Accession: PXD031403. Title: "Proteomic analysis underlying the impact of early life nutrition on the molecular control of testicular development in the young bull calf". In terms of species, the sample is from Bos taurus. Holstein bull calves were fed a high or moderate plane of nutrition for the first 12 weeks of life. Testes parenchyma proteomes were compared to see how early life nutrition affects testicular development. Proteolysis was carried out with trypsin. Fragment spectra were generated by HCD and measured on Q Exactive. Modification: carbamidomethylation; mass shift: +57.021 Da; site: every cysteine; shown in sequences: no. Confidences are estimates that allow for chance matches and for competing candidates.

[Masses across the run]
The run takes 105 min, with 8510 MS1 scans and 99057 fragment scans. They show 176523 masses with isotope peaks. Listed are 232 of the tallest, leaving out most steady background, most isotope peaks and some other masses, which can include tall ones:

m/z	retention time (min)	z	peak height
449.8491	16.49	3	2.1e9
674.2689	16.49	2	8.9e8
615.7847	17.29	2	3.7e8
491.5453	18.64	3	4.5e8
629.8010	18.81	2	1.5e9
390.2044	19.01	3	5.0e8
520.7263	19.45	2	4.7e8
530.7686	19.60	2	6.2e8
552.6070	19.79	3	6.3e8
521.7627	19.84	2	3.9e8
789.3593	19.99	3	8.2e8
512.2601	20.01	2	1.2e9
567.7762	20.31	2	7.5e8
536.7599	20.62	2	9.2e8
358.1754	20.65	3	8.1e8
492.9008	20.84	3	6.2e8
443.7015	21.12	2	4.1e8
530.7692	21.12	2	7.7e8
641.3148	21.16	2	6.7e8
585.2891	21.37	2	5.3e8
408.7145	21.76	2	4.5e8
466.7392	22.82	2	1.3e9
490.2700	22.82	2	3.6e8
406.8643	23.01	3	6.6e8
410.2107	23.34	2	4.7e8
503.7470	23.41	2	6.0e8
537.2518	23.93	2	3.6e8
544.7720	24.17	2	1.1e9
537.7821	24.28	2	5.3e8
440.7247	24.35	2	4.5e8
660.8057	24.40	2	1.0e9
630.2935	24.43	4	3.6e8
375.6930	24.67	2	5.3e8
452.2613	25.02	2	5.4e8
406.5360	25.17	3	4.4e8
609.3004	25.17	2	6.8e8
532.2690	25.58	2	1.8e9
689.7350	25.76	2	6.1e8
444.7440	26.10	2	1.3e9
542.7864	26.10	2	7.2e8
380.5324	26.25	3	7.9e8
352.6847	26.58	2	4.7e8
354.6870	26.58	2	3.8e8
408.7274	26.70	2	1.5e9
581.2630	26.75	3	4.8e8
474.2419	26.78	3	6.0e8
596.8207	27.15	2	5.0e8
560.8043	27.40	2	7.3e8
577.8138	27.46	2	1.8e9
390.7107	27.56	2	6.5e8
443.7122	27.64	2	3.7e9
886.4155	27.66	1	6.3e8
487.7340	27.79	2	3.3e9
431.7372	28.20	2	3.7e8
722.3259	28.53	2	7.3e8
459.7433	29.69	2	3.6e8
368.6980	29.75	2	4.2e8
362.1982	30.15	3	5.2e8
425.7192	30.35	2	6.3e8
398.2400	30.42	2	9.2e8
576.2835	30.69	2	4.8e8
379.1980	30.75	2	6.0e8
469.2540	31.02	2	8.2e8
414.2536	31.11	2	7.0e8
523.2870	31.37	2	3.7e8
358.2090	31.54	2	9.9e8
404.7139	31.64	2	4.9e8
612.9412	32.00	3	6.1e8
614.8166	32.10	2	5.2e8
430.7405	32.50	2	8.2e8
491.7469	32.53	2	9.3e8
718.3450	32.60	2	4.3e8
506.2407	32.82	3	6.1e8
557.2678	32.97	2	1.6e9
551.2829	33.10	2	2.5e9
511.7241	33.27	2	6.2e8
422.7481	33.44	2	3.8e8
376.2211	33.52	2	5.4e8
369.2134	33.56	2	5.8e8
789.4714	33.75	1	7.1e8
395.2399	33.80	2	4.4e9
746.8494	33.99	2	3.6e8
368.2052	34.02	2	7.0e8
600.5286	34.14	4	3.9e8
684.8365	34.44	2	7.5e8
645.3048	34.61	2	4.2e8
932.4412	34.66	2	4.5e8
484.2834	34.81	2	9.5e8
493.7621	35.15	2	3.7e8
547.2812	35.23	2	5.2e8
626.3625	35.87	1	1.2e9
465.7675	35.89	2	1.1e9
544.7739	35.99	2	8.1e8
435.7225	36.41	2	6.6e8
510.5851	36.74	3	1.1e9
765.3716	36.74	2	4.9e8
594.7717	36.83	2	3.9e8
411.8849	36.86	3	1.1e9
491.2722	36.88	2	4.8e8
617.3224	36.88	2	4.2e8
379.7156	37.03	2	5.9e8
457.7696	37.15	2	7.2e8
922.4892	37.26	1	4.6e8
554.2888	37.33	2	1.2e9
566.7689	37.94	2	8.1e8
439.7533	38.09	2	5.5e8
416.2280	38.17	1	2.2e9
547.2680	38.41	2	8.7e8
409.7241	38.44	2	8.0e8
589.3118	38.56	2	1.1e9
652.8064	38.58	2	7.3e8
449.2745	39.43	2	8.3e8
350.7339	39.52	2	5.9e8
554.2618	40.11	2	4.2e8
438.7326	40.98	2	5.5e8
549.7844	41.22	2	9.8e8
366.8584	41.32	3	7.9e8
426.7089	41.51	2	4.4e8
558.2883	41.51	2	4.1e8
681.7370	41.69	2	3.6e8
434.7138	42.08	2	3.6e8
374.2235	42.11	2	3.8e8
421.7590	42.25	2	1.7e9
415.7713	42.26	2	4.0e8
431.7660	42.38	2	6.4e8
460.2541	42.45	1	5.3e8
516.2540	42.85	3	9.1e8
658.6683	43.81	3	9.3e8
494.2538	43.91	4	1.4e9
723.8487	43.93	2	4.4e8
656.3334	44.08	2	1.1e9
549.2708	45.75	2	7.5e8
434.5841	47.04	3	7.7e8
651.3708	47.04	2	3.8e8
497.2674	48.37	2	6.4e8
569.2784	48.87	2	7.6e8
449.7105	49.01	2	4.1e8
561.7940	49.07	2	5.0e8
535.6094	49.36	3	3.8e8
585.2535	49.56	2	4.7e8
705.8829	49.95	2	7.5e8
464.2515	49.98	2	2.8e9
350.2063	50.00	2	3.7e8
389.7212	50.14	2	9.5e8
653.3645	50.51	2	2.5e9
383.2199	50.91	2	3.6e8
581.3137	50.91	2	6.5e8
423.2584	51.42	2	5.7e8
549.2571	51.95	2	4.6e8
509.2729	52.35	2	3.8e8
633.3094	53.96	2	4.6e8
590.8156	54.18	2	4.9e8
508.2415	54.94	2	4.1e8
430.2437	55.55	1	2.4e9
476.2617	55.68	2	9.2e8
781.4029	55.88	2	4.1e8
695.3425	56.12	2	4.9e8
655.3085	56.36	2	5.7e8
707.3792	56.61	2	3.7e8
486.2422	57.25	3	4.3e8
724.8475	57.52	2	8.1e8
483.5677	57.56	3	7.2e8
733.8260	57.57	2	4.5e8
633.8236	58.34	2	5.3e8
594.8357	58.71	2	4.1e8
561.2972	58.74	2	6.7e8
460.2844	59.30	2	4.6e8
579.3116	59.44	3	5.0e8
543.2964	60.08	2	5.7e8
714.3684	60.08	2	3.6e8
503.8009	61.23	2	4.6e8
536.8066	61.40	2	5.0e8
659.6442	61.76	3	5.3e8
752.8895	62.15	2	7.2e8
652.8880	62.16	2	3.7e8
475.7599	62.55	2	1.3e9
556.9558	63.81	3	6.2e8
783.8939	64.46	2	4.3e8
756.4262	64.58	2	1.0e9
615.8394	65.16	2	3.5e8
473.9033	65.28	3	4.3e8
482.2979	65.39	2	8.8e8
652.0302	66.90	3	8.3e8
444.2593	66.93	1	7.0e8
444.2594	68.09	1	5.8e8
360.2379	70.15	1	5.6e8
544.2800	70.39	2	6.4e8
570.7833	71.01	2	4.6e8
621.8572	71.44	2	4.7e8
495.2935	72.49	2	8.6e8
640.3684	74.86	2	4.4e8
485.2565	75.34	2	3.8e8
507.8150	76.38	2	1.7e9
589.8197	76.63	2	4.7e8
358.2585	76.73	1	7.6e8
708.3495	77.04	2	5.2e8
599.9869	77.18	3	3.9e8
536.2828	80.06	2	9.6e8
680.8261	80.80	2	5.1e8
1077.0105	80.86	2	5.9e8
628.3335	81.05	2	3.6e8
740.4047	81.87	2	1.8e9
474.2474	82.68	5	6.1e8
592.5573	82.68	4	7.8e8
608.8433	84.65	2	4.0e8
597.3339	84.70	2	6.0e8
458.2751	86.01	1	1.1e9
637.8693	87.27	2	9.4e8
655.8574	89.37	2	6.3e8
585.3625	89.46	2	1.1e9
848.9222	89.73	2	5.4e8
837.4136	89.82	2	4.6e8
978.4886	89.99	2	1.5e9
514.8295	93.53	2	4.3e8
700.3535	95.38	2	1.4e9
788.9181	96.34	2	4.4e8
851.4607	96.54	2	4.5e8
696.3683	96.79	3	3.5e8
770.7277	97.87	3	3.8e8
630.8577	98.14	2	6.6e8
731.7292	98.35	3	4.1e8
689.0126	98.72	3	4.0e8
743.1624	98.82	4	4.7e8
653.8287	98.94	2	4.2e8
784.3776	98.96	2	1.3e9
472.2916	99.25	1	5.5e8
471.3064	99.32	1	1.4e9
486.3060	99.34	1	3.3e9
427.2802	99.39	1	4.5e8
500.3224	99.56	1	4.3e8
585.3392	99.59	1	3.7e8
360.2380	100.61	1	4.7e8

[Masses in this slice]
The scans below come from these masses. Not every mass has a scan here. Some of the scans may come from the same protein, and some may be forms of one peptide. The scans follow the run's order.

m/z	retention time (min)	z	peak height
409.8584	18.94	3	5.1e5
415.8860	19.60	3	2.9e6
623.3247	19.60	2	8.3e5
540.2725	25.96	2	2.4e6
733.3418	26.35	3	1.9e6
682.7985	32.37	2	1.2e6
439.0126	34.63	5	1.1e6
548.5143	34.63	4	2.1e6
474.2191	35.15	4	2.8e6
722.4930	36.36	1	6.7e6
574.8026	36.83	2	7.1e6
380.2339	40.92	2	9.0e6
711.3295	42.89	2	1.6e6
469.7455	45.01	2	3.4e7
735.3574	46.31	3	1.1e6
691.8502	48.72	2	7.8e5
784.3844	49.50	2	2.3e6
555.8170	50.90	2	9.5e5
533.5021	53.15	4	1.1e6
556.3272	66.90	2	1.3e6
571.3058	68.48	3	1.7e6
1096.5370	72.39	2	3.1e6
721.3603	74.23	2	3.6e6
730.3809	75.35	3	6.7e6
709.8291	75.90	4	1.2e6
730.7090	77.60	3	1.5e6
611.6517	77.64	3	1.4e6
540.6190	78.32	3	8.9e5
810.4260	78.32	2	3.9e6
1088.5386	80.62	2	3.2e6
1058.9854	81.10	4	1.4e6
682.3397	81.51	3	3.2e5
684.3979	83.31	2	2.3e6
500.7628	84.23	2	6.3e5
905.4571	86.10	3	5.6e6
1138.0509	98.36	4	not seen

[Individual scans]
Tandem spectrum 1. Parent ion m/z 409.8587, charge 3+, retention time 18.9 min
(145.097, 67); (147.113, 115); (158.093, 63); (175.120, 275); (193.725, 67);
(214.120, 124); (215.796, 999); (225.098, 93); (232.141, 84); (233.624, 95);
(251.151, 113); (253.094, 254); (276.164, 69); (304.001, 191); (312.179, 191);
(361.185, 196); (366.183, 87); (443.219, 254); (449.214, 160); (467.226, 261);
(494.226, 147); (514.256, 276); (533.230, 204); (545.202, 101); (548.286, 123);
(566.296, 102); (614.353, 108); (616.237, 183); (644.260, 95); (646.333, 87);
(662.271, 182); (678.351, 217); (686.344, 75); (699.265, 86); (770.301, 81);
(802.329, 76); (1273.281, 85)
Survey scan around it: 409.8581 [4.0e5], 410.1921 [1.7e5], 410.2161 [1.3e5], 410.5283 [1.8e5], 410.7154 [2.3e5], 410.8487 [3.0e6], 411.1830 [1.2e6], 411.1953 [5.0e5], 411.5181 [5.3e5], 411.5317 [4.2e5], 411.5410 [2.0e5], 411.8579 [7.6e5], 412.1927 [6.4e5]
Fragment ions: y1 +R = 175.120 | y2 +G = 232.141 | y3 +E = 361.185 | y5 +GD = 533.230 | y6 +E = 662.271 | b2 +HI = 251.151 | b3 +D = 366.183 | b4 +T = 467.226 | b5 +V = 566.296 | y1-NH3 = 158.093 | y6-H2O = 644.260 | b4-H2O = 449.214 | b5-H2O = 548.286
What it could be:
1. HIDTVEGDEGR [0.99]
Source protein: Hexokinase-2 (HK2, A0A3Q1LZ02)
Probably co-isolated: DHYEATAMHR [z=3] - b2 = 253.094 | y2 = 312.179 | y3 = 443.219 | y4 = 514.256 | b4 = 545.202 | b5 = 616.237 | y6 = 686.344

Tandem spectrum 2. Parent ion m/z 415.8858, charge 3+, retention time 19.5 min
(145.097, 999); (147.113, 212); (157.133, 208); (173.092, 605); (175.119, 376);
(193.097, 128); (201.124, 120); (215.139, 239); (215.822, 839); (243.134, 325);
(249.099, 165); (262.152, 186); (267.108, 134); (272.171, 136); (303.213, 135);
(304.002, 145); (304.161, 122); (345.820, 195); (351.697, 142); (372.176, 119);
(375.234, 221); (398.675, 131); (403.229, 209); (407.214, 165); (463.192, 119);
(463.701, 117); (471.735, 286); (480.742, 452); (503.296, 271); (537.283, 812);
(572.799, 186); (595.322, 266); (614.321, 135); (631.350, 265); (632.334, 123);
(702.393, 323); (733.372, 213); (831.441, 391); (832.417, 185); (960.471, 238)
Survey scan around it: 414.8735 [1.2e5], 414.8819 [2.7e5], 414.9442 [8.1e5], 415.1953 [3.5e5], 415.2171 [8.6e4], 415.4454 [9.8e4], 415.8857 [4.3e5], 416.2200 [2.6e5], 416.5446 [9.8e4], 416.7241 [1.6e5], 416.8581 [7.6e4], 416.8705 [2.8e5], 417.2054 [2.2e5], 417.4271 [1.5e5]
Fragment ions: y1 +K = 147.113 | y2 +R = 303.213 | y4 +AE = 503.296 | y5 +Q = 631.350 | y6 +A = 702.393 | y6++ = 351.697 | y7 +E = 831.441 | y8 +E = 960.471 | y8++ = 480.742 | y9++ +I = 537.283 | y10++ +A = 572.799 | b2 +TA = 173.092 | y5-NH3 = 614.321 | y7-H2O++ = 407.214 | y8-H2O++ = 471.735 | a2 = 145.097 | internal-IE-CO = 215.139 | internal-IE = 243.134 | internal-IEE = 372.176
What it could be:
1. TAIEEAQAERK [0.99]
Source protein: procollagen-proline 3-dioxygenase (P3H1, A4FUY3)

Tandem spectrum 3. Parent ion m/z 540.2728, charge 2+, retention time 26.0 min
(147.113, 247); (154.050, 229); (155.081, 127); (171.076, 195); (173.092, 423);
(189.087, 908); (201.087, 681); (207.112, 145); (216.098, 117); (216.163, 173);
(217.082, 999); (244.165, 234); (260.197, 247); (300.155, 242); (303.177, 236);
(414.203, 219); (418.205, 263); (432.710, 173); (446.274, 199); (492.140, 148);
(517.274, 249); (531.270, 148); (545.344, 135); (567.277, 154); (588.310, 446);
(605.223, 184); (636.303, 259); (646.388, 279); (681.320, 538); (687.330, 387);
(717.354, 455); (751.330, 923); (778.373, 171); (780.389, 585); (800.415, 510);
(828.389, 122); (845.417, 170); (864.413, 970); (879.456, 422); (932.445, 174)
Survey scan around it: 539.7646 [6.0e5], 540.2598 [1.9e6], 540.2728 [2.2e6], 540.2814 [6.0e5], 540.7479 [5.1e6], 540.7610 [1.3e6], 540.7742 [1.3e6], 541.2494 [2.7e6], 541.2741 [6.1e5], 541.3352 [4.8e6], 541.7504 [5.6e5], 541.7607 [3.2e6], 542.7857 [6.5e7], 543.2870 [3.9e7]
Fragment ions: y1 +K = 147.113 | y5 = 567.277 | y6 +N = 681.320 | y7 +V = 780.389 | y8 +V = 879.456 | b2 +AE = 201.087 | b3 +V = 300.155 | a2 = 173.092 | p-H2O++ = 531.270
What it could be:
1. AEVVNGYEAK [0.99]
Source protein: Ankyrin repeat domain 13A (ANKRD13A, F1N545)

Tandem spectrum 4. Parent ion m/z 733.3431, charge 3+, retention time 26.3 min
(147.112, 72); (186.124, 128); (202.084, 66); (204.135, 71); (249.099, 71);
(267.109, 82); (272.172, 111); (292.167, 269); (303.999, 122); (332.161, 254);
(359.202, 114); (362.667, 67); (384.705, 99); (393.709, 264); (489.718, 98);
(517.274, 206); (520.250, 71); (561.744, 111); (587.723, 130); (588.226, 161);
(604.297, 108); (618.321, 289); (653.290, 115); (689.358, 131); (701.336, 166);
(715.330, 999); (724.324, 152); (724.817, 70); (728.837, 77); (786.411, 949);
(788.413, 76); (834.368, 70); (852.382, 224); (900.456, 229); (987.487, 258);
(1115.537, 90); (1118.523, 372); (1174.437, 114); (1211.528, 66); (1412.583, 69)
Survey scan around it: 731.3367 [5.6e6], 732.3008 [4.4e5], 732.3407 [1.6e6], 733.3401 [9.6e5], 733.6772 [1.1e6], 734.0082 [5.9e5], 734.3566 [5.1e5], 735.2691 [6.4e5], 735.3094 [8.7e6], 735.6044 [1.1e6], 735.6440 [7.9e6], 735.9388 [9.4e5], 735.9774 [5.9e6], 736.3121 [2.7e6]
Fragment ions: y2 +PR = 272.172 | y3 +S = 359.202 | y5 +SA = 517.274 | y6 +T = 618.321 | y7 +A = 689.358 | y8 +P = 786.411 | y8++ = 393.709 | y9 +N = 900.456 | y10 +S = 987.487 | y12 +GA = 1115.537 | b2 +EH = 267.109 | b6 = 653.290 | b7 +A = 724.324 | b7++ = 362.667 | b8 +Q = 852.382 | b13 = 1211.528 | y8-H2O++ = 384.705 | y16-H2O++ = 728.837 | b2-H2O = 249.099 | b5-H2O = 520.250 | b8-H2O = 834.368 | b10-H2O++ = 489.718 | b12-H2O++ = 561.744 | internal-SN = 202.084
What it could be:
1. EHASIDAQSGSGASNPATSASPR [0.99]
Source protein: NAD-dependent protein deacetylase sirtuin-2 (SIRT2, F6QK60)

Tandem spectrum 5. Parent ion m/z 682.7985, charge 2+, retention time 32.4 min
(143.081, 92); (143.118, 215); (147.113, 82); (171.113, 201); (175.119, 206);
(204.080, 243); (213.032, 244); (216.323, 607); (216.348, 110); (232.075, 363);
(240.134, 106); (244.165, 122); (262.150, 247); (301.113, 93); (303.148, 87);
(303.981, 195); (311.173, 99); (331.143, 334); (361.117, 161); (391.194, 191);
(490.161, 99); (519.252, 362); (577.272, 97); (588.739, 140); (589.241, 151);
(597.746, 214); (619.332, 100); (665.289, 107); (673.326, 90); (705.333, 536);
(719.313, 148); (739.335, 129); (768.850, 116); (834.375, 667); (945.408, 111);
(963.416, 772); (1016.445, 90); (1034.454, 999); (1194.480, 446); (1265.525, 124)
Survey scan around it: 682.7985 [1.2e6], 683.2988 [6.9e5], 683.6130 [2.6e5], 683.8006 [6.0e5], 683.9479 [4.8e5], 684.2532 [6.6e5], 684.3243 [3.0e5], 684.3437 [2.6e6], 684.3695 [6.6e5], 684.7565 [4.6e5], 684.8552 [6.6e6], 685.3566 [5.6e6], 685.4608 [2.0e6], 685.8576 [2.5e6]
Fragment ions: y1 +R = 175.119 | y2 +S = 262.150 | y3 +E = 391.194 | y4 +Q = 519.252 | y5 +W = 705.333 | y6 +E = 834.375 | y7 +E = 963.416 | y8 +A = 1034.454 | y9 +C = 1194.480 | y9++ = 597.746 | y10 +A = 1265.525 | b2 +VA = 171.113 | b3 +C = 331.143 | y7-H2O = 945.408 | y8-H2O = 1016.445 | y9-H2O++ = 588.739 | a2 = 143.118 | a3 = 303.148 | internal-AC-CO = 204.080 | internal-AC = 232.075 | internal-CAE = 361.117 | internal-CAEE = 490.161 | y9-H2O++ isotope = 589.241
What it could be:
1. VACAEEWQESR [0.99]
Source protein: TIP41-like protein (TIPRL, A0A3Q1MI24)

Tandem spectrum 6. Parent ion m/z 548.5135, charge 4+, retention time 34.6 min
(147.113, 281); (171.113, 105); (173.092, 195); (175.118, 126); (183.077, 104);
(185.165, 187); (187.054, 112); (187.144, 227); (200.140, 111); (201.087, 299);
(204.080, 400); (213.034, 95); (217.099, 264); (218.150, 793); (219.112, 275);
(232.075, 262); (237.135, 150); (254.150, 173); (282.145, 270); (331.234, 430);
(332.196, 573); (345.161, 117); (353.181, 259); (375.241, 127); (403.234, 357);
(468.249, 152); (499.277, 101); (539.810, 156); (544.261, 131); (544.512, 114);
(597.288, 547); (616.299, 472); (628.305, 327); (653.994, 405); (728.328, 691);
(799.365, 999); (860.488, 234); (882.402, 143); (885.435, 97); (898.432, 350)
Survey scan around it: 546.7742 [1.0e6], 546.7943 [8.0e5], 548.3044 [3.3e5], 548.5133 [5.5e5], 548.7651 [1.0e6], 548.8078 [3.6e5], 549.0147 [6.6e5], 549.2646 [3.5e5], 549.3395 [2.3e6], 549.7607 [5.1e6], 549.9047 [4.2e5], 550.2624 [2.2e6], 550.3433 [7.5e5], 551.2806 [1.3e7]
Fragment ions: y1 +K = 147.113 | y5 = 628.305 | y14+++ = 597.288 | y15+++ +G = 616.299 | y16+++ +L = 653.994 | b2 +CA = 232.075 | b3 +L = 345.161 | y3-NH3++ = 173.092 | a2 = 204.080 | p-NH3++++ = 544.261 | p-NH3++++ isotope = 544.512
What it could be:
1. CALGWDHQEKPQLHESQK [0.90]
Source protein: Src substrate cortactin (CTTN, Q1RMR3)

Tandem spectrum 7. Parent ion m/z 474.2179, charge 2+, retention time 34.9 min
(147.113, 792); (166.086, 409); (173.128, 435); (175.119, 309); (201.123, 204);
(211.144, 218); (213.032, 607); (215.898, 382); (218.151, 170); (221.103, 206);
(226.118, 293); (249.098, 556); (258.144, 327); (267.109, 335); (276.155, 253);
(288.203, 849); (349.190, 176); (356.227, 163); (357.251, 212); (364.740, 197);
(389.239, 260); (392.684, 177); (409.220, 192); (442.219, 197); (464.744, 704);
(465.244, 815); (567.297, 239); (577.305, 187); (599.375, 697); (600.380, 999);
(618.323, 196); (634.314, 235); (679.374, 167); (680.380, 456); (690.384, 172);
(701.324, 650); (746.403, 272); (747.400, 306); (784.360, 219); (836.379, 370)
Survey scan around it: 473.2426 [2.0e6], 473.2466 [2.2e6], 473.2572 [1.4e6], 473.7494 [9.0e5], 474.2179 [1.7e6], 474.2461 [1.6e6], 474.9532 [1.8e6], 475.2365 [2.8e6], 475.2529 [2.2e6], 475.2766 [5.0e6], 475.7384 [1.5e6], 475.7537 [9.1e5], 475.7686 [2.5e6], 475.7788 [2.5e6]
Fragment ions: y1 +R = 175.119 | y5 = 701.324 | y6-CH4SO = 784.360 | p-CH4SO++ = 442.219
What it could be:
1. VM[+15.9949]ESYFR [0.90]
Source protein: procollagen-proline 3-dioxygenase (P3H1, A4FUY3)

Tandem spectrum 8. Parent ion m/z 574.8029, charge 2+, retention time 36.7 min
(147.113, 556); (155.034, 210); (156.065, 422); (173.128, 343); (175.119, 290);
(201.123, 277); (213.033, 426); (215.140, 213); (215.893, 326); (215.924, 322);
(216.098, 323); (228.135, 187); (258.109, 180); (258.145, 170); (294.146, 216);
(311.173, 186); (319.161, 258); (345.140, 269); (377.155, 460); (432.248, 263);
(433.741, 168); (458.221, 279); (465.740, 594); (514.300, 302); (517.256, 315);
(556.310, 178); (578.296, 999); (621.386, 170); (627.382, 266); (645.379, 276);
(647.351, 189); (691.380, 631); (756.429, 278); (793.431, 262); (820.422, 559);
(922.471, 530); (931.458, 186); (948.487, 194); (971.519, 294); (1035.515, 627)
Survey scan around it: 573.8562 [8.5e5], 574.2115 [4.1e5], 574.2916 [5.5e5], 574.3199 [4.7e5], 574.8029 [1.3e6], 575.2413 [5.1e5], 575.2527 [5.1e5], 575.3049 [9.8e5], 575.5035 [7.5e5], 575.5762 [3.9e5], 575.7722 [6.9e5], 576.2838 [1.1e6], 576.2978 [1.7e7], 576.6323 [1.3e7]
Fragment ions: y1 +K = 147.113 | y2 +M[+15.9949] = 294.146 | y5 +GNL = 578.296 | y6 +I = 691.380 | y7 +E = 820.422 | y8 +Q = 948.487 | y9 +S = 1035.515 | b2 +IS = 201.123 | b4 +QE = 458.221 | y5-CH4SO = 514.300 | y6-CH4SO = 627.382 | y7-CH4SO = 756.429 | y8-NH3 = 931.458 | y8-H2O++ = 465.740 | y9-CH4SO = 971.519 | b3-H2O = 311.173 | a2 = 173.128 | internal-SQ = 216.098 | internal-NL = 228.135 | internal-QE = 258.109 | internal-SQE = 345.140
What it could be:
1. ISQEIGNLM[+15.9949]K [0.99]
Source protein: procollagen-proline 3-dioxygenase (P3H1, A4FUY3)

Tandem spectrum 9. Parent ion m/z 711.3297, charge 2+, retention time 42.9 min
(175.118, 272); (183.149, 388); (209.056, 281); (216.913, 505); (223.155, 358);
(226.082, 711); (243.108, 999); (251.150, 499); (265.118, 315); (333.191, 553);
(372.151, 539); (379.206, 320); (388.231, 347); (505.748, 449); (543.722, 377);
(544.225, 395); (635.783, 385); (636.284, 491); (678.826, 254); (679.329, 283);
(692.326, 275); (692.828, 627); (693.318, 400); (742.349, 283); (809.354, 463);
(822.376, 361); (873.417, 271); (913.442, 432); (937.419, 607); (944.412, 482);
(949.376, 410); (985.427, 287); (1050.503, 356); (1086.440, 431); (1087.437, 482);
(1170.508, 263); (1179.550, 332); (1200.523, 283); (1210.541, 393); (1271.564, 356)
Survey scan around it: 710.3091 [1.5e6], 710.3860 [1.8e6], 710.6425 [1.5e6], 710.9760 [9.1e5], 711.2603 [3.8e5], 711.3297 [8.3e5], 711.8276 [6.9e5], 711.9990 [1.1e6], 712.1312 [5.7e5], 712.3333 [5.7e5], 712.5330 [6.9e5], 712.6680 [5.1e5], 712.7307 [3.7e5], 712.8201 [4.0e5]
Fragment ions: y1 +R = 175.118 | y6 = 809.354 | y7 +Q = 937.419 | y8 +I = 1050.503 | y9 +E = 1179.550 | b2 +NQ = 243.108 | b3 +E = 372.151 | y7-CH4SO = 873.417 | b2-NH3 = 226.082 | p-CH4SO++ = 679.329
What it could be:
1. NQEIQWM[+15.9949]ETAR [0.99]
Source protein: Anion exchange protein (SLC4A1, Q9XSW5)

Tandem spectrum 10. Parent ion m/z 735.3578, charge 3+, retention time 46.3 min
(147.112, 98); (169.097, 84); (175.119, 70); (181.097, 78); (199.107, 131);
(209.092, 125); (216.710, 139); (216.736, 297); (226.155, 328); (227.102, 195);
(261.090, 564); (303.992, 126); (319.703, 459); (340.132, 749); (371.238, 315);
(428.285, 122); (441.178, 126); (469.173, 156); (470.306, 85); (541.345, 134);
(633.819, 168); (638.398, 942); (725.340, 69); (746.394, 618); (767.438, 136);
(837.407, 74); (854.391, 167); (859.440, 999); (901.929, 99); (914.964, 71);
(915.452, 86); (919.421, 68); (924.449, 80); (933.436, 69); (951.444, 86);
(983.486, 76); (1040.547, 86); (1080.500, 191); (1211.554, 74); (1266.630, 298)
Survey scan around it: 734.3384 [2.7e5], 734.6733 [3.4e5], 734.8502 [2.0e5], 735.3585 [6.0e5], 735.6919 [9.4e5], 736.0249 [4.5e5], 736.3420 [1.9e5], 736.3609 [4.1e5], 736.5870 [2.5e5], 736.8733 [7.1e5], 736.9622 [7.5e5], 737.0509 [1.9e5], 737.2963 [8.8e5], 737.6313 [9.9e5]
Fragment ions: y1 +R = 175.119 | y3 +PV = 371.238 | y4 +V = 470.306 | y5 +A = 541.345 | y6 +P = 638.398 | y6++ = 319.703 | y7 +E = 767.438 | y12 = 1266.630 | y12++ = 633.819 | y14++ +PK = 746.394 | y16++ +PE = 859.440 | b2 +EP = 227.102 | y17-H2O++ = 914.964 | y17-NH3++ = 915.452 | b2-H2O = 209.092 | b3-H2O = 340.132 | b4-H2O = 469.173 | a2 = 199.107 | internal-PA = 169.097 | internal-PK = 226.155 | internal-ME = 261.090
What it could be:
1. EPMEPEPKPEGSEEPAVPVR [0.99]
Source protein: Anion exchange protein (SLC4A1, Q9XSW5)

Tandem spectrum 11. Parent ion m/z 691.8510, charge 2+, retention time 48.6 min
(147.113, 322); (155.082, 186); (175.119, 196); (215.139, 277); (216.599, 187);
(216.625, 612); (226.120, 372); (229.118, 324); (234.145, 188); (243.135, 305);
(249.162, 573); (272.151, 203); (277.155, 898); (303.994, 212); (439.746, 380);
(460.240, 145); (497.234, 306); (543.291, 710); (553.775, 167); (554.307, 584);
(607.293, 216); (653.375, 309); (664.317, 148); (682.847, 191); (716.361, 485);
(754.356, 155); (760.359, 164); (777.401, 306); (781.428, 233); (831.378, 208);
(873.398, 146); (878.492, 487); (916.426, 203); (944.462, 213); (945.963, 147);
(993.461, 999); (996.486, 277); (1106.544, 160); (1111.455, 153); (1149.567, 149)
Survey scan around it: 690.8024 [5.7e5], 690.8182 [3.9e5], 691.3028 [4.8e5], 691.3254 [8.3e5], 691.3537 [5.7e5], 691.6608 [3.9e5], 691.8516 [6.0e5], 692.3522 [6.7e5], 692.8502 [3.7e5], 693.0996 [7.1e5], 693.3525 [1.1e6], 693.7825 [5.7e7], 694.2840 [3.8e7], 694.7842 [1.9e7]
Fragment ions: no assignments
What it could be: not identified

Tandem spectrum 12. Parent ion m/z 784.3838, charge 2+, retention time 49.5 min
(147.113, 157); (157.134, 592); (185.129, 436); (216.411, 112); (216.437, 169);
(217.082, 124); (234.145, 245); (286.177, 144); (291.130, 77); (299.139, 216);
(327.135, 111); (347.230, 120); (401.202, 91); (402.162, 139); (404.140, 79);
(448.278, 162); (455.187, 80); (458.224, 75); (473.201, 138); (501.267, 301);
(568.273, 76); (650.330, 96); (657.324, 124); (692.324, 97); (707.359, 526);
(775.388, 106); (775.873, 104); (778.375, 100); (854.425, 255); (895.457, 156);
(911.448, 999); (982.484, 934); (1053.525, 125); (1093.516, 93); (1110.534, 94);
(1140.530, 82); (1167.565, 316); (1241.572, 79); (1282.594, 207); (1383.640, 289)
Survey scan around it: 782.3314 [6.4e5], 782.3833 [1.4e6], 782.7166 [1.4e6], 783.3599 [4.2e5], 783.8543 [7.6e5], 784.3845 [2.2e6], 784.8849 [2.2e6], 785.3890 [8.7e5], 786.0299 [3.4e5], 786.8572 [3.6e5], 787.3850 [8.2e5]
Fragment ions: y1 +K = 147.113 | y2 +S = 234.145 | y3 +L = 347.230 | y4 +T = 448.278 | y6 +SD = 650.330 | y7 +G = 707.359 | y8 +F = 854.425 | y9 +G = 911.448 | y10 +A = 982.484 | y11 +Q = 1110.534 | y12 +G = 1167.565 | y13 +D = 1282.594 | y14 +T = 1383.640 | y14++ = 692.324 | b2 +AI = 185.129 | b3 +T = 286.177 | b4 +D = 401.202 | b5 +G = 458.224 | b7 +QA = 657.324 | y11-NH3 = 1093.516 | b6-H2O = 568.273 | a2 = 157.134 | p-NH3++ = 775.873 | internal-TD = 217.082 | internal-TDGQ = 402.162
What it could be:
1. AITDGQAGFGSDTLSK [0.99]
Source protein: YTH domain-containing family protein (YTHDF3, A0A3Q1MIT1)

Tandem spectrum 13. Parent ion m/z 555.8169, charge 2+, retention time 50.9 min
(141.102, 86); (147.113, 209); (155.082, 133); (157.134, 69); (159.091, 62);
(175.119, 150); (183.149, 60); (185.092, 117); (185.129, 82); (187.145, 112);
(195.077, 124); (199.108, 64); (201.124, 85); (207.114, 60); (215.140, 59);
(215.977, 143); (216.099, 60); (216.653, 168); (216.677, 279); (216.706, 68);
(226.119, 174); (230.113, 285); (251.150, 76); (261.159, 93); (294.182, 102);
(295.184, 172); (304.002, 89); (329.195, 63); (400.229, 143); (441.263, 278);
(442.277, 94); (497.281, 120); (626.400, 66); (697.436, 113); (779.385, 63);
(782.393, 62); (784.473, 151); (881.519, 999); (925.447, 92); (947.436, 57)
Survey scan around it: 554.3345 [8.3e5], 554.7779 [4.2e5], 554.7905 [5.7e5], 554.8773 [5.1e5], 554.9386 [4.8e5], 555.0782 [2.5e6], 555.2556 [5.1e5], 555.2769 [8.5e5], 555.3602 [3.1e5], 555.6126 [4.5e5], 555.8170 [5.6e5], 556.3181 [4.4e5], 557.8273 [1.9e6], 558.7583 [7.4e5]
Fragment ions: y1 +R = 175.119 | y4 +PGL = 442.277 | y6 +AL = 626.400 | y7 +A = 697.436 | y8 +S = 784.473 | y9 +P = 881.519 | y9++ = 441.263 | b2 +TQ = 230.113
What it could be:
1. TQPSAALPGLR [0.99]
Source protein: CKLF like MARVEL transmembrane domain containing 3 (CMTM3, A0A3Q1MQY9)

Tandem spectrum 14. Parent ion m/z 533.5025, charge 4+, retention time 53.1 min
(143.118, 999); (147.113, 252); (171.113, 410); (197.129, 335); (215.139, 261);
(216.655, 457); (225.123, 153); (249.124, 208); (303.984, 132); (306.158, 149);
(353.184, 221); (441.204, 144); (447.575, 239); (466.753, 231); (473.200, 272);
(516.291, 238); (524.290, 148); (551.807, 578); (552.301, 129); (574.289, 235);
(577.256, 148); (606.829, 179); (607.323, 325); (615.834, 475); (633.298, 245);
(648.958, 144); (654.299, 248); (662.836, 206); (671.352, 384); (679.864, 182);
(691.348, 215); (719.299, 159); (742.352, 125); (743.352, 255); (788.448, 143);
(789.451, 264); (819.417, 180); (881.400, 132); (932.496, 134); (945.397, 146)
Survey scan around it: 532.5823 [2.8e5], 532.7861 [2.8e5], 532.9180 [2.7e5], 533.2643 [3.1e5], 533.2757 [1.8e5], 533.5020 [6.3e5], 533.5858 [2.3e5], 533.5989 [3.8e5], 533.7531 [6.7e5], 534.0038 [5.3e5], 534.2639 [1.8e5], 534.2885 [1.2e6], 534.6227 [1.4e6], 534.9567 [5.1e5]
Fragment ions: y2 +MR = 306.158 | y5 +HM[+15.9949]E = 719.299 | y7 +PE = 945.397 | y7++ = 473.200 | y17+++ = 654.299 | b2 +AV = 171.113 | y7-CH4SO = 881.400 | y7-CH4SO++ = 441.204 | a2 = 143.118
What it could be:
1. AVAAAHTFFVGNPEHM[+15.9949]EMR [0.45]
2. AVAAAHTFFVGNPEHMEM[+15.9949]R [0.15]
Source protein: procollagen-proline 3-dioxygenase (P3H1, A4FUY3), if the peptide is right

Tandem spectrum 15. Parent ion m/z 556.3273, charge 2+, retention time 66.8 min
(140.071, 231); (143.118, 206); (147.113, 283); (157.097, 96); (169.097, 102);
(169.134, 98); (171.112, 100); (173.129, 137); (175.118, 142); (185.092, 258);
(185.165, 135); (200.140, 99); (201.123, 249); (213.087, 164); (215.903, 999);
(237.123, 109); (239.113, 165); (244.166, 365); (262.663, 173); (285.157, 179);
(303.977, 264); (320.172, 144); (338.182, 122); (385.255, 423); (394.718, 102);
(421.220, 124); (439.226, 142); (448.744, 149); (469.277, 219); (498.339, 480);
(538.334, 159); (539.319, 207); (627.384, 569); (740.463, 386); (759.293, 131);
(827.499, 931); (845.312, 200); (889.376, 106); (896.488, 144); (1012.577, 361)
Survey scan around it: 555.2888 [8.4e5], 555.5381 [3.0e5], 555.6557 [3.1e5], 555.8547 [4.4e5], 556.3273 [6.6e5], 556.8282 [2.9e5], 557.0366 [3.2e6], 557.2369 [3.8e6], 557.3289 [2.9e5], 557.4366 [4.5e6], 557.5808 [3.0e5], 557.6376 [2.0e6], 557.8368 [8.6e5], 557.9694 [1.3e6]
Fragment ions: y1 +R = 175.118 | y3 +PL = 385.255 | y4 +L = 498.339 | y5 +E = 627.384 | y6 +L = 740.463 | y7 +S = 827.499 | y9 +GQ = 1012.577 | b2 +VG = 157.097 | b3 +Q = 285.157 | y8-H2O++ = 469.277
What it could be:
1. VGQSLELPLR [0.99]
Source protein: Nucleoporin 210 (NUP210, F1MPW7)

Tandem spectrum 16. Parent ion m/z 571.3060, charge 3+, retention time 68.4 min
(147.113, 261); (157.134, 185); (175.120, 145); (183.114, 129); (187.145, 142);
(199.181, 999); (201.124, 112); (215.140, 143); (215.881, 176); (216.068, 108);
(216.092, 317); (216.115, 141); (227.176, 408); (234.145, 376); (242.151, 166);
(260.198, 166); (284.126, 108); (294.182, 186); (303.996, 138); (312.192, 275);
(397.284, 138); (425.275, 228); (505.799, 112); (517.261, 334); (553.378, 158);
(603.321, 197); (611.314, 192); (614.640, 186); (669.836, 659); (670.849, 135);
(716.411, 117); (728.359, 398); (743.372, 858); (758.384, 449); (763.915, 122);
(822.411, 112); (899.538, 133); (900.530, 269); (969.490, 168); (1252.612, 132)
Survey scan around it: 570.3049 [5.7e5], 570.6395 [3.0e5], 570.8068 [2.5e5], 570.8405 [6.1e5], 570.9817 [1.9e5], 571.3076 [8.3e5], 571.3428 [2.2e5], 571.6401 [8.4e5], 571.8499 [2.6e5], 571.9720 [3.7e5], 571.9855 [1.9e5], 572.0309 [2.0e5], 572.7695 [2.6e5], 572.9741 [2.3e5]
Fragment ions: y1 +K = 147.113 | y2 +S = 234.145 | y5 +PAD = 517.261 | y7 +PN = 728.359 | y12++ = 669.836 | y13++ +F = 743.372 | b2 +LI = 227.176 | a2 = 199.181 | internal-PAD = 284.126 | internal-PERID = 611.314
What it could be:
1. LIFPERIDPNPADSK [0.90]
Source protein: TIP41-like protein (TIPRL, A0A3Q1MI24)

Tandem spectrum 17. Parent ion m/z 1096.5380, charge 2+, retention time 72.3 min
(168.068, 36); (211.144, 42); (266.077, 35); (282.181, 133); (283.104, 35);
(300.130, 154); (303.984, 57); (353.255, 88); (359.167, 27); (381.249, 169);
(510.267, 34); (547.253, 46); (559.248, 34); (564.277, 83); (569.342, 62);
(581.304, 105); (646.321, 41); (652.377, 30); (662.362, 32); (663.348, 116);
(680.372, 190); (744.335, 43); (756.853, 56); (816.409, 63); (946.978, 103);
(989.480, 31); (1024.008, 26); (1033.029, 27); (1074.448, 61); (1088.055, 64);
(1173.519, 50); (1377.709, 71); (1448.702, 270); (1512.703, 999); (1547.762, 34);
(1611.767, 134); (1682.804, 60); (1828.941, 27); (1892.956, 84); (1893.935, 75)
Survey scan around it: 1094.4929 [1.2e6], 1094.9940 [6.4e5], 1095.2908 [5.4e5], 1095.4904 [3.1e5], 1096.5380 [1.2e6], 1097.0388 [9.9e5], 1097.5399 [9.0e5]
Fragment ions: y6 = 744.335 | y9 +NSE = 1074.448 | y10 +V = 1173.519 | y13 +PLE = 1512.703 | y13++ = 756.853 | y14 +V = 1611.767 | y15 +A = 1682.804 | y17 +PL = 1892.956 | y17++ = 946.978 | b3 +NGQ = 300.130 | b5 +PL = 510.267 | b6 +A = 581.304 | b7 +V = 680.372 | y13-CH4SO = 1448.702 | y14-CH4SO = 1547.762 | y17-CH4SO = 1828.941 | b3-NH3 = 283.104 | b6-NH3 = 564.277 | b7-H2O = 662.362 | b7-NH3 = 663.348 | a7 = 652.377 | internal-PL = 211.144 | internal-PLA = 282.181 | internal-PLAV = 381.249
What it could be:
1. NGQPLAVPLEVNSEGYM[+15.9949]TTR [0.90]
Source protein: Basal cell adhesion molecule (BCAM, Q9MZ08)

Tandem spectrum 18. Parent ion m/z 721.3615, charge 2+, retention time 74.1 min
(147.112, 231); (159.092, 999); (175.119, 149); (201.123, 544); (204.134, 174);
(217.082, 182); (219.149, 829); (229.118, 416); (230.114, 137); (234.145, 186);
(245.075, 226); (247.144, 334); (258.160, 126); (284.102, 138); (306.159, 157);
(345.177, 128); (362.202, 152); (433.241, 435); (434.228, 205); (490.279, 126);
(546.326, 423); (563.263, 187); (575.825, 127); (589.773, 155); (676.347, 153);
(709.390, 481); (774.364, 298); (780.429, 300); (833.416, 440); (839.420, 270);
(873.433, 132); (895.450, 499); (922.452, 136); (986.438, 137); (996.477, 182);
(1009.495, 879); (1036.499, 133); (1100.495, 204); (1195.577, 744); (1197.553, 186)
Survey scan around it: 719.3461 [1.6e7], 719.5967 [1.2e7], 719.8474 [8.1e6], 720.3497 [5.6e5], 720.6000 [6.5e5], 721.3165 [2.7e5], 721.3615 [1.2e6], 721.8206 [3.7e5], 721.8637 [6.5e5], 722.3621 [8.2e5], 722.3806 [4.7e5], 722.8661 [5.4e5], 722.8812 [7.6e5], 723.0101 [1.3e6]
Fragment ions: y1 +K = 147.112 | y2 +S = 234.145 | y3 +Q = 362.202 | y4 +A = 433.241 | y5 +L = 546.326 | y6 +Y = 709.390 | y7 +A = 780.429 | y8 +D = 895.450 | y10 +WN = 1195.577 | b2 +VF = 247.144 | y3-NH3 = 345.177 | y10-NH3++ = 589.773 | a2 = 219.149 | W immonium = 159.092
What it could be:
1. VFWNDAYLAQSK [0.99]
Source protein: Anion exchange protein (SLC4A1, Q9XSW5)
Probably co-isolated: DESNYLDDALMR [z=2] - y1 = 175.119 | b2 = 245.075 | y2 = 306.159 | y4 = 490.279 | y7 = 833.416 | y8 = 996.477 | y10 = 1197.553

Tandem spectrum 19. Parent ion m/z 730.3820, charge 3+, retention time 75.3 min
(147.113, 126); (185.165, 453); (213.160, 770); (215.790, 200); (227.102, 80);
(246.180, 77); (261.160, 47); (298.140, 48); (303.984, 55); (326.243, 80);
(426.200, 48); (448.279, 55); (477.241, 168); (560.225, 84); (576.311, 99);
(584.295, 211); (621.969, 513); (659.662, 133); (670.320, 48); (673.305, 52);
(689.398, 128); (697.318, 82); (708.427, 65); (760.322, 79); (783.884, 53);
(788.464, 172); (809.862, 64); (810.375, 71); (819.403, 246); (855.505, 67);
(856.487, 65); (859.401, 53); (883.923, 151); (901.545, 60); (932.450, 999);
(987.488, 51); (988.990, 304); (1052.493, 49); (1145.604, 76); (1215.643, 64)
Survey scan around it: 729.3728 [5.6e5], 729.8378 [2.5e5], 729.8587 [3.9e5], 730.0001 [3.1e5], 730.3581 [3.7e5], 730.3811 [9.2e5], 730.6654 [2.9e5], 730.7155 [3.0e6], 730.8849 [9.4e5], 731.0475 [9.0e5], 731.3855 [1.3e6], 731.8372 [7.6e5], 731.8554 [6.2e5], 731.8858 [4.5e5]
Fragment ions: y1 +K = 147.113 | y2 +V = 246.180 | y9++ = 584.295 | y11++ +GD = 670.320 | y13++ +QV = 783.884 | y14++ +A = 819.403 | y15++ +E = 883.923 | y16++ +P = 932.450 | y16+++ = 621.969 | y17++ +L = 988.990 | y17+++ = 659.662 | b2 +LV = 213.160 | b3 +L = 326.243 | a2 = 185.165 | internal-PE = 227.102 | internal-PEA = 298.140 | internal-PEAQ = 426.200
What it could be:
1. LVLPEAQVGDERDYVCVVK [0.99]
Source protein: Basal cell adhesion molecule (BCAM, Q9MZ08)
Probably co-isolated: SDIDEIVLVGGSTR [z=2] - y5 = 477.241 | y6 = 576.311 | b6 = 673.305 | y7 = 689.398 | y8 = 788.464 | y9 = 901.545

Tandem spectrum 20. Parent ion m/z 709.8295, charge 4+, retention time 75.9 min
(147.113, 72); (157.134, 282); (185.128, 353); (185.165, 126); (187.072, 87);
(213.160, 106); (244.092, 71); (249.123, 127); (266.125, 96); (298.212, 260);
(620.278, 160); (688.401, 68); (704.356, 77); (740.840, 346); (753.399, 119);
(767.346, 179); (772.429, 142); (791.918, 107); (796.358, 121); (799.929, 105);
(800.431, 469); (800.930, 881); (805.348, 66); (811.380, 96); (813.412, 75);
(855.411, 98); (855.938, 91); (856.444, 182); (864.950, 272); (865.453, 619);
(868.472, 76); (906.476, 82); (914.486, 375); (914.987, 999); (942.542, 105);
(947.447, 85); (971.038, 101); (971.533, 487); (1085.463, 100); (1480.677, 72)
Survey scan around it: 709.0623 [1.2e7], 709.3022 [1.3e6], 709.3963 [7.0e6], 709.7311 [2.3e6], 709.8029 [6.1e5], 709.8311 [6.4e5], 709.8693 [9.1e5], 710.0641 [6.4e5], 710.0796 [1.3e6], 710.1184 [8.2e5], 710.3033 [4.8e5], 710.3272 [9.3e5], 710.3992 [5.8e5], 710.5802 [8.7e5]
Fragment ions: y1 +K = 147.113 | y12 = 1480.677 | y12++ = 740.840 | b2 +HQ = 266.125 | b5 +PQE = 620.278 | b6 +F = 767.346 | y13-H2O++ = 796.358 | b18-NH3++ = 1085.463
What it could be:
1. HQPQEFPTYVEPTN[+0.9840]DEICEAFRK [0.20]
2. HQPQEFPTYVEPTNDEICEAFR[+0.9840]K [0.10]
Source protein: Vitamin D-binding protein (GC, Q3MHN5), if the peptide is right

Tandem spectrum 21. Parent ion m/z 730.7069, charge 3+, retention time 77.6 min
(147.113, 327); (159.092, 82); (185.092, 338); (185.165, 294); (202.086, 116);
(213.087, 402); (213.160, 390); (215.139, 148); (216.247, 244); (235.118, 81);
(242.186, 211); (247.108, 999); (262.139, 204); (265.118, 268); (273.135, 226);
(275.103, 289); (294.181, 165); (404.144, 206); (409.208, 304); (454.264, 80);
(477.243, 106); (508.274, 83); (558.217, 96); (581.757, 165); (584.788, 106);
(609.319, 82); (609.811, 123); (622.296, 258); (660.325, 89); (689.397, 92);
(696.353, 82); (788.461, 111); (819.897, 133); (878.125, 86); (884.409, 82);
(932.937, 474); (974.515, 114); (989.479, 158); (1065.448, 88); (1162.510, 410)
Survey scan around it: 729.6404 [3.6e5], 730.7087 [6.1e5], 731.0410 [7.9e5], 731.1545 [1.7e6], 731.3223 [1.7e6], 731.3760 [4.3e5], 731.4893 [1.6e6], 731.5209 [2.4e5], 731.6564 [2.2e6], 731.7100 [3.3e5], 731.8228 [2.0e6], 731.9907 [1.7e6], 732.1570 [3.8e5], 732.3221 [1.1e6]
Fragment ions: no assignments
What it could be: unknown

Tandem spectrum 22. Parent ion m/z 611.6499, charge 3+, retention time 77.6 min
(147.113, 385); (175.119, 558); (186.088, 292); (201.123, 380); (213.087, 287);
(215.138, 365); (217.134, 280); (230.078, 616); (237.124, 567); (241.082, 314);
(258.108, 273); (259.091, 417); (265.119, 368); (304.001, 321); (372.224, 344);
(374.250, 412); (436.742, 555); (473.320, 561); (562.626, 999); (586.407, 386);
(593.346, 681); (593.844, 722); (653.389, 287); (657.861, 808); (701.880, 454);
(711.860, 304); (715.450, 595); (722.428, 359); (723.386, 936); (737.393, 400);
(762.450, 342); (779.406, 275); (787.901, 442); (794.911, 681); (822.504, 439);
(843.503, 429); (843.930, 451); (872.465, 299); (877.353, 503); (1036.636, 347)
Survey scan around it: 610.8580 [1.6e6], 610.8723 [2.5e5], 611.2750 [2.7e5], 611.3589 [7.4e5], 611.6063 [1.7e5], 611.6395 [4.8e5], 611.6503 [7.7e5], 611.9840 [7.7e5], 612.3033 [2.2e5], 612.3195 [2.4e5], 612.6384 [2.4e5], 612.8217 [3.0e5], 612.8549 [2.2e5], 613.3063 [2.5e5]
Fragment ions: y1 +R = 175.119 | y3 +AK = 374.250 | y4 +V = 473.320 | y5 +L = 586.407 | y6 +E = 715.450 | y7 +Q = 843.503 | y12++ = 701.880 | y13++ +A = 737.393 | y14++ +D = 794.911 | y15+++ +P = 562.626 | b8 = 877.353 | a2 = 217.134
What it could be:
1. FPDATETDLQELVAKR [0.99]
Source protein: Vitamin D-binding protein (GC, Q3MHN5)

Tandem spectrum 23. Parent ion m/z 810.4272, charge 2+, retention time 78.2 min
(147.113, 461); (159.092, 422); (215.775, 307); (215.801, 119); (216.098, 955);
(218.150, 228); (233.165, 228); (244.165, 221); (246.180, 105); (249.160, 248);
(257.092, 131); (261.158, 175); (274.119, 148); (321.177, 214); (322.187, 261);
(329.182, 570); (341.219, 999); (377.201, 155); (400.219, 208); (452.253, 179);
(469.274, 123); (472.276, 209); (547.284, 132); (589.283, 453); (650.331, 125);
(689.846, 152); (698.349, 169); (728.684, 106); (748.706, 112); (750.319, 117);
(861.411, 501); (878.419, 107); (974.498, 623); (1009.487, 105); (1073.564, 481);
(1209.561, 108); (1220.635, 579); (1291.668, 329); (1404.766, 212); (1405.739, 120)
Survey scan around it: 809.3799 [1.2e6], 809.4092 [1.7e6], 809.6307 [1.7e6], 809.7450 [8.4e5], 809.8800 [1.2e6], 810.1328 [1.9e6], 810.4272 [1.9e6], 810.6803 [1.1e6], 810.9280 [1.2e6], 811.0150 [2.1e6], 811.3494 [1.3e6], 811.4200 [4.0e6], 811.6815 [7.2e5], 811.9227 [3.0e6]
Fragment ions: y1 +K = 147.113 | y2 +P = 244.165 | y3 +P = 341.219 | y4 +Q = 469.274 | y6 +ND = 698.349 | y7 +Y = 861.411 | y8 +L = 974.498 | y9 +V = 1073.564 | y10 +F = 1220.635 | y11 +A = 1291.668 | b2 +SQ = 216.098 | b3 +L = 329.182 | b4 +A = 400.219 | b5 +F = 547.284 | y4-NH3 = 452.253
What it could be:
1. SQLAFVLYNDQPPK [0.99]
Source protein: Deoxyribonuclease-2-alpha (DNASE2, P56541)

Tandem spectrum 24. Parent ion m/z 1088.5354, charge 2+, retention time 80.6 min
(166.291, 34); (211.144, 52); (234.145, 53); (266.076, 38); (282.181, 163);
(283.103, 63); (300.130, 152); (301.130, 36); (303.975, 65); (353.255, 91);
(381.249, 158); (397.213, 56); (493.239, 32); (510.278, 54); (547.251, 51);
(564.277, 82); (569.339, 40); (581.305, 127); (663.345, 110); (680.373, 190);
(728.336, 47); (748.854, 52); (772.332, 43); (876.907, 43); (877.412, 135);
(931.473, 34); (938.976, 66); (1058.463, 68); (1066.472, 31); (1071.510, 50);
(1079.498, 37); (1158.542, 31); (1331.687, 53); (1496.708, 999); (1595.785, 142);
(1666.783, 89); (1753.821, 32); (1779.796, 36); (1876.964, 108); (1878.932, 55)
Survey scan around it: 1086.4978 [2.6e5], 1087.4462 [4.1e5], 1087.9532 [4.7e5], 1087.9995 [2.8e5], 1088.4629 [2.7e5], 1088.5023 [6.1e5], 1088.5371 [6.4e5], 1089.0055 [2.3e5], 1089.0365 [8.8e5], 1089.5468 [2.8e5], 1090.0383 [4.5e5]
Relative to scan 17, the neutral mass is about 16.01 Da lighter. The peaks in common include scan 17's b3, b6 and b7. Shifted by that mass, divided by the ion's charge: scan 17's y6 to 728.336, y9 to 1058.463, y13 to 1496.708, y13++ to 748.854, y14 to 1595.785.
Fragment ions: y6 = 728.336 | y9 +NSE = 1058.463 | y13 = 1496.708 | y13++ = 748.854 | y14 +V = 1595.785 | y15 +A = 1666.783 | y17 +PL = 1876.964 | y17++ = 938.976 | b3 +NGQ = 300.130 | b6 +PLA = 581.305 | b7 +V = 680.373 | b3-NH3 = 283.103 | b5-NH3 = 493.239 | b6-NH3 = 564.277 | b7-NH3 = 663.345 | internal-PL = 211.144 | internal-PLA = 282.181 | internal-PLAV = 381.249
What it could be:
1. NGQPLAVPLEVNSEGYMTTR [0.90]
Source protein: Basal cell adhesion molecule (BCAM, Q9MZ08)

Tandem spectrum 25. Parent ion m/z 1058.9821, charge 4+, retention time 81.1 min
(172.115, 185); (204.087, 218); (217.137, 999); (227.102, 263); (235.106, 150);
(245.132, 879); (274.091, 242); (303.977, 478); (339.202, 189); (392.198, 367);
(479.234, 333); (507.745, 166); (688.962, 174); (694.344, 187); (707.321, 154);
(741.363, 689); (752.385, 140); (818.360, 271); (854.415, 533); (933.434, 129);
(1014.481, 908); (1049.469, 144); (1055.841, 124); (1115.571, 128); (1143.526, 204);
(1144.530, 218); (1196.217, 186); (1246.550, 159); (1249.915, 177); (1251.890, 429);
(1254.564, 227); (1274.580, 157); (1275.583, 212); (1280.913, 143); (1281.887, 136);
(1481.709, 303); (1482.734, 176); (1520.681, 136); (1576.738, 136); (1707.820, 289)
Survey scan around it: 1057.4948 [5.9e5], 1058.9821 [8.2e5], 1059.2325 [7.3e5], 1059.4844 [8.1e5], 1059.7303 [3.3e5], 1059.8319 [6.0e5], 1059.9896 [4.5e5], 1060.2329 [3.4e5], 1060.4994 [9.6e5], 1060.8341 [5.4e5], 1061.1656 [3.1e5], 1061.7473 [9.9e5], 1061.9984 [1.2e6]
Fragment ions: y8 = 818.360 | y10 +PV = 1014.481 | y10++ = 507.745 | y11 +E = 1143.526 | y14 +PLQ = 1481.709 | y14++ = 741.363 | y16 +PE = 1707.820 | y16++ = 854.415 | y18++ +GT = 933.434 | y24++ = 1274.580 | y29++ = 1576.738 | y34+++ = 1251.890 | y35+++ +S = 1280.913 | b2 +ML = 245.132 | b3 +F = 392.198 | b4 +S = 479.234 | y12-NH3 = 1254.564 | a2 = 217.137 | internal-PE = 227.102 | internal-FS = 235.106 | internal-PLQ = 339.202 | y11 isotope = 1144.530
What it could be:
1. MLFSPEEMDLPHEQPQEAQEGTPEPLQEPVSSSESGHK as its M+1 isotope [0.85]
Source protein: procollagen-proline 3-dioxygenase (P3H1, A4FUY3)

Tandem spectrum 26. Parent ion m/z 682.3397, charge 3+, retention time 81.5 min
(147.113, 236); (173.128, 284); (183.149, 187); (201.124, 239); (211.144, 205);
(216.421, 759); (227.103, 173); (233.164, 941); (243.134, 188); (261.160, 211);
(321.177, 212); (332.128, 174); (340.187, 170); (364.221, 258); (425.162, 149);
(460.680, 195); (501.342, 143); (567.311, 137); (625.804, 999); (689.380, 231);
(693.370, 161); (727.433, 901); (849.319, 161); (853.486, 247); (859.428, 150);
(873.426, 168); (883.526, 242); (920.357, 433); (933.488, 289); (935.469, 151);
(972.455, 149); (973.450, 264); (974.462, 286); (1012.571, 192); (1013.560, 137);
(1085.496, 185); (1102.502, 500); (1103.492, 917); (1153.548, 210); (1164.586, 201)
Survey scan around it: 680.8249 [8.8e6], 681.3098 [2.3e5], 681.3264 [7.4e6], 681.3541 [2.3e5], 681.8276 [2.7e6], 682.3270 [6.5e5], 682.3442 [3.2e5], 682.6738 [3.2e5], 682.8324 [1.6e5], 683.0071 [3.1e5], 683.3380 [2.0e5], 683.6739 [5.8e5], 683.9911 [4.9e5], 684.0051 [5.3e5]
Fragment ions: y1 +K = 147.113 | y4 +LLQ = 501.342 | y6 +PE = 727.433 | y6++ = 364.221 | y8 +GV = 883.526 | y9 +E = 1012.571 | b7 = 849.319 | b7++ = 425.162 | b8 +A = 920.357 | b8++ = 460.680 | internal-PEL = 340.187
What it could be:
1. DFHNTSM[+15.9949]ALEGVPELLQK [0.90]
Source protein: Ankyrin repeat domain 13A (ANKRD13A, F1N545)

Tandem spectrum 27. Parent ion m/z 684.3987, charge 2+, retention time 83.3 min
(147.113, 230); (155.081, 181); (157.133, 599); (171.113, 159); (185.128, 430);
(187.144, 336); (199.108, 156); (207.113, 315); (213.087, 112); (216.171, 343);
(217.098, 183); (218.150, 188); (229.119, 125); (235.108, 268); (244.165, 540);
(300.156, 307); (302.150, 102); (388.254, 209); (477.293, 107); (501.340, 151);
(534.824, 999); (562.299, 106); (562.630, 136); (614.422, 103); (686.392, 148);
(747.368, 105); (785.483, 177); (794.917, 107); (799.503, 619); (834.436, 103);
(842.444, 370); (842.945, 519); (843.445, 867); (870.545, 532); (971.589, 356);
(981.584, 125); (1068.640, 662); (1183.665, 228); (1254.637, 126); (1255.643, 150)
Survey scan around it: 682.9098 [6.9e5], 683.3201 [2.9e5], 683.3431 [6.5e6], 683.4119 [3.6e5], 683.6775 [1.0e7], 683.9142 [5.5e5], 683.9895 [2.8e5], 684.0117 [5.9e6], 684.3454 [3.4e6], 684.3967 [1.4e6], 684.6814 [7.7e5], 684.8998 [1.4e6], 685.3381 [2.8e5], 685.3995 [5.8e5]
Fragment ions: y1 +K = 147.113 | y2 +A = 218.150 | y4 +GL = 388.254 | y5 +L = 501.340 | y6 +L = 614.422 | y8 +GQ = 799.503 | y9 +A = 870.545 | y10 +T = 971.589 | y11 +P = 1068.640 | y11++ = 534.824 | y12 +D = 1183.665 | b2 +AL = 185.128 | b3 +D = 300.156 | y10-H2O++ = 477.293 | a2 = 157.133 | internal-LG = 171.113 | internal-PT = 199.108 | internal-DP = 213.087 | internal-LD = 229.119
What it could be:
1. ALDPTAGQLLGLAK [0.99]
Source protein: Nucleoporin 210 (NUP210, F1MPW7)

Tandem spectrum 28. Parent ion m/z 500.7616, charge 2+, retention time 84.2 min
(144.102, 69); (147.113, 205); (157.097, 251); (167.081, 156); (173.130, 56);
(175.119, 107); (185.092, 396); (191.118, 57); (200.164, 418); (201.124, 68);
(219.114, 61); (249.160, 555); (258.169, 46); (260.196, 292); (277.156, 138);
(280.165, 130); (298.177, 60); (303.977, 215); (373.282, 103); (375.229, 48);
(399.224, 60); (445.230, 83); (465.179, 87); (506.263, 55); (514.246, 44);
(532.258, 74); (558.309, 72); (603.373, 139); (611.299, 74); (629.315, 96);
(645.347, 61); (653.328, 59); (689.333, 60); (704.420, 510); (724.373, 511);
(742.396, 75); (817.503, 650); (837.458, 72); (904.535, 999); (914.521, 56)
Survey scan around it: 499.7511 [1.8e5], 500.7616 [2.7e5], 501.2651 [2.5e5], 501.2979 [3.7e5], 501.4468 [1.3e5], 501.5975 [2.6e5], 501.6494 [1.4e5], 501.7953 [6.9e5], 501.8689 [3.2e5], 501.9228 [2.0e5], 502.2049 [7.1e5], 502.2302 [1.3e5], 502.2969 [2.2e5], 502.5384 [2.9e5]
Fragment ions: y1 +K = 147.113 | y2 +L = 260.196 | y3 +D = 375.229 | y4 +M = 506.263 | y5 +F = 653.328 | y6 +A = 724.373 | y7 +L = 837.458 | b2 +YL = 277.156 | a2 = 249.160 | internal-AFMD = 465.179
What it could be:
1. YLAFMDLK [0.99]
Source protein: Nucleoporin 210 (NUP210, F1MPW7)

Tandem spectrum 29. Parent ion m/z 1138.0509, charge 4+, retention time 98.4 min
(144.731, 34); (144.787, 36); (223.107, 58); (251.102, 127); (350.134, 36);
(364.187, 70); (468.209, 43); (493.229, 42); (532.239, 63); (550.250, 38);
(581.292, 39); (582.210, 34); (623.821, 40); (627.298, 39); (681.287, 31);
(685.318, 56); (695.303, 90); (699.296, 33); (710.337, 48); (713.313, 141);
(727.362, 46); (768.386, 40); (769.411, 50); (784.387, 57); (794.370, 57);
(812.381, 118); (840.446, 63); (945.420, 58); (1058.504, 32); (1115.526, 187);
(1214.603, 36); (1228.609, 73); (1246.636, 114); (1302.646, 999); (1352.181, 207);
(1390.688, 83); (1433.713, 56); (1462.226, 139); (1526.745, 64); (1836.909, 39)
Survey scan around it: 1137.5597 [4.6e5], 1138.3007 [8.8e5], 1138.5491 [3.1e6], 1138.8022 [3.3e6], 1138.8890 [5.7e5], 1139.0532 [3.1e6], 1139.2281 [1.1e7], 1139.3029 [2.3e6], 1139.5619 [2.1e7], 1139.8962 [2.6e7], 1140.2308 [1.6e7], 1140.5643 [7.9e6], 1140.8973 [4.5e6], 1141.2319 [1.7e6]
Fragment ions: no assignments
What it could be: no peptide assigned

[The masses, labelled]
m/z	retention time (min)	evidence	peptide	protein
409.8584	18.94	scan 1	HIDTVEGDEGR	HK2
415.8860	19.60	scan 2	TAIEEAQAERK	P3H1
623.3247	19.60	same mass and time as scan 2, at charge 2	TAIEEAQAERK	P3H1
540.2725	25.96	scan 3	AEVVNGYEAK	ANKRD13A
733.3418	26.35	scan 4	EHASIDAQSGSGASNPATSASPR	SIRT2
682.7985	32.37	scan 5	VACAEEWQESR	TIPRL
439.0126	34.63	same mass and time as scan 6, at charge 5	CALGWDHQEKPQLHESQK	CTTN
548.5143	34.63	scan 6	CALGWDHQEKPQLHESQK	CTTN
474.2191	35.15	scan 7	VM[+15.9949]ESYFR	P3H1
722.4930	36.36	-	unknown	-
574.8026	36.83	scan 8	ISQEIGNLM[+15.9949]K	P3H1
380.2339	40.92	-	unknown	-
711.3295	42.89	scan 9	NQEIQWM[+15.9949]ETAR	SLC4A1
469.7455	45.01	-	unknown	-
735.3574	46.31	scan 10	EPMEPEPKPEGSEEPAVPVR	SLC4A1
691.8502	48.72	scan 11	unknown	-
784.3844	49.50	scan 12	AITDGQAGFGSDTLSK	YTHDF3
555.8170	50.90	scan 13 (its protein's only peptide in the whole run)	TQPSAALPGLR	CMTM3 (rests on one peptide)
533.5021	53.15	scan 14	AVAAAHTFFVGNPEHM[+15.9949]EMR (only a guess)	P3H1, if the peptide is right
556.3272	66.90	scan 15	VGQSLELPLR	NUP210
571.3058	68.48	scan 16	LIFPERIDPNPADSK	TIPRL
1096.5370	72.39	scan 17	NGQPLAVPLEVNSEGYM[+15.9949]TTR	BCAM
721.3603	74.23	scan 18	VFWNDAYLAQSK	SLC4A1
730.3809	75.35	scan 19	LVLPEAQVGDERDYVCVVK	BCAM
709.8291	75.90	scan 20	HQPQEFPTYVEPTN[+0.9840]DEICEAFRK (only a guess)	GC, if the peptide is right
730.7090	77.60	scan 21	unknown	-
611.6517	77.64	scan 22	FPDATETDLQELVAKR	GC
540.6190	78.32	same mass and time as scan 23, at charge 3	SQLAFVLYNDQPPK	DNASE2
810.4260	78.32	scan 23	SQLAFVLYNDQPPK	DNASE2
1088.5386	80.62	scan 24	NGQPLAVPLEVNSEGYMTTR	BCAM
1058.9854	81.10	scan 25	MLFSPEEMDLPHEQPQEAQEGTPEPLQEPVSSSESGHK as its M+1 isotope	P3H1
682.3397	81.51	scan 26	DFHNTSM[+15.9949]ALEGVPELLQK	ANKRD13A
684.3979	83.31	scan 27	ALDPTAGQLLGLAK	NUP210
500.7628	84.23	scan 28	YLAFMDLK	NUP210
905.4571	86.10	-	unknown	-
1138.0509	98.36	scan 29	unknown	-

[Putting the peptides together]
- Scans 2, 7, 8 and 25: 4 peptides of procollagen-proline 3-dioxygenase (P3H1, A4FUY3). These scans cover residues 417-426, 548-554, 570-580 and 696-733 of its 736 residues. Scan 14 may belong here too.
- Scans 3 and 26: 2 peptides of Ankyrin repeat domain 13A (ANKRD13A, F1N545). These scans cover residues 98-115 and 259-268 of its 591 residues.
- Scans 5 and 16: 2 peptides of TIP41-like protein (TIPRL, A0A3Q1MI24). These scans cover residues 85-95 and 252-266 of its 272 residues.
- Scans 9, 10 and 18: 3 peptides of Anion exchange protein (SLC4A1, Q9XSW5). These scans cover residues 80-90, 258-277 and 307-318 of its 930 residues.
- Scans 15, 27 and 28: 3 peptides of Nucleoporin 210 (NUP210, F1MPW7). These scans cover residues 551-560, 1015-1022 and 1261-1274 of its 1889 residues.
- Scans 17, 19 and 24: 2 peptides of Basal cell adhesion molecule (BCAM, Q9MZ08). These scans cover residues 110-128 and 188-207 of its 628 residues.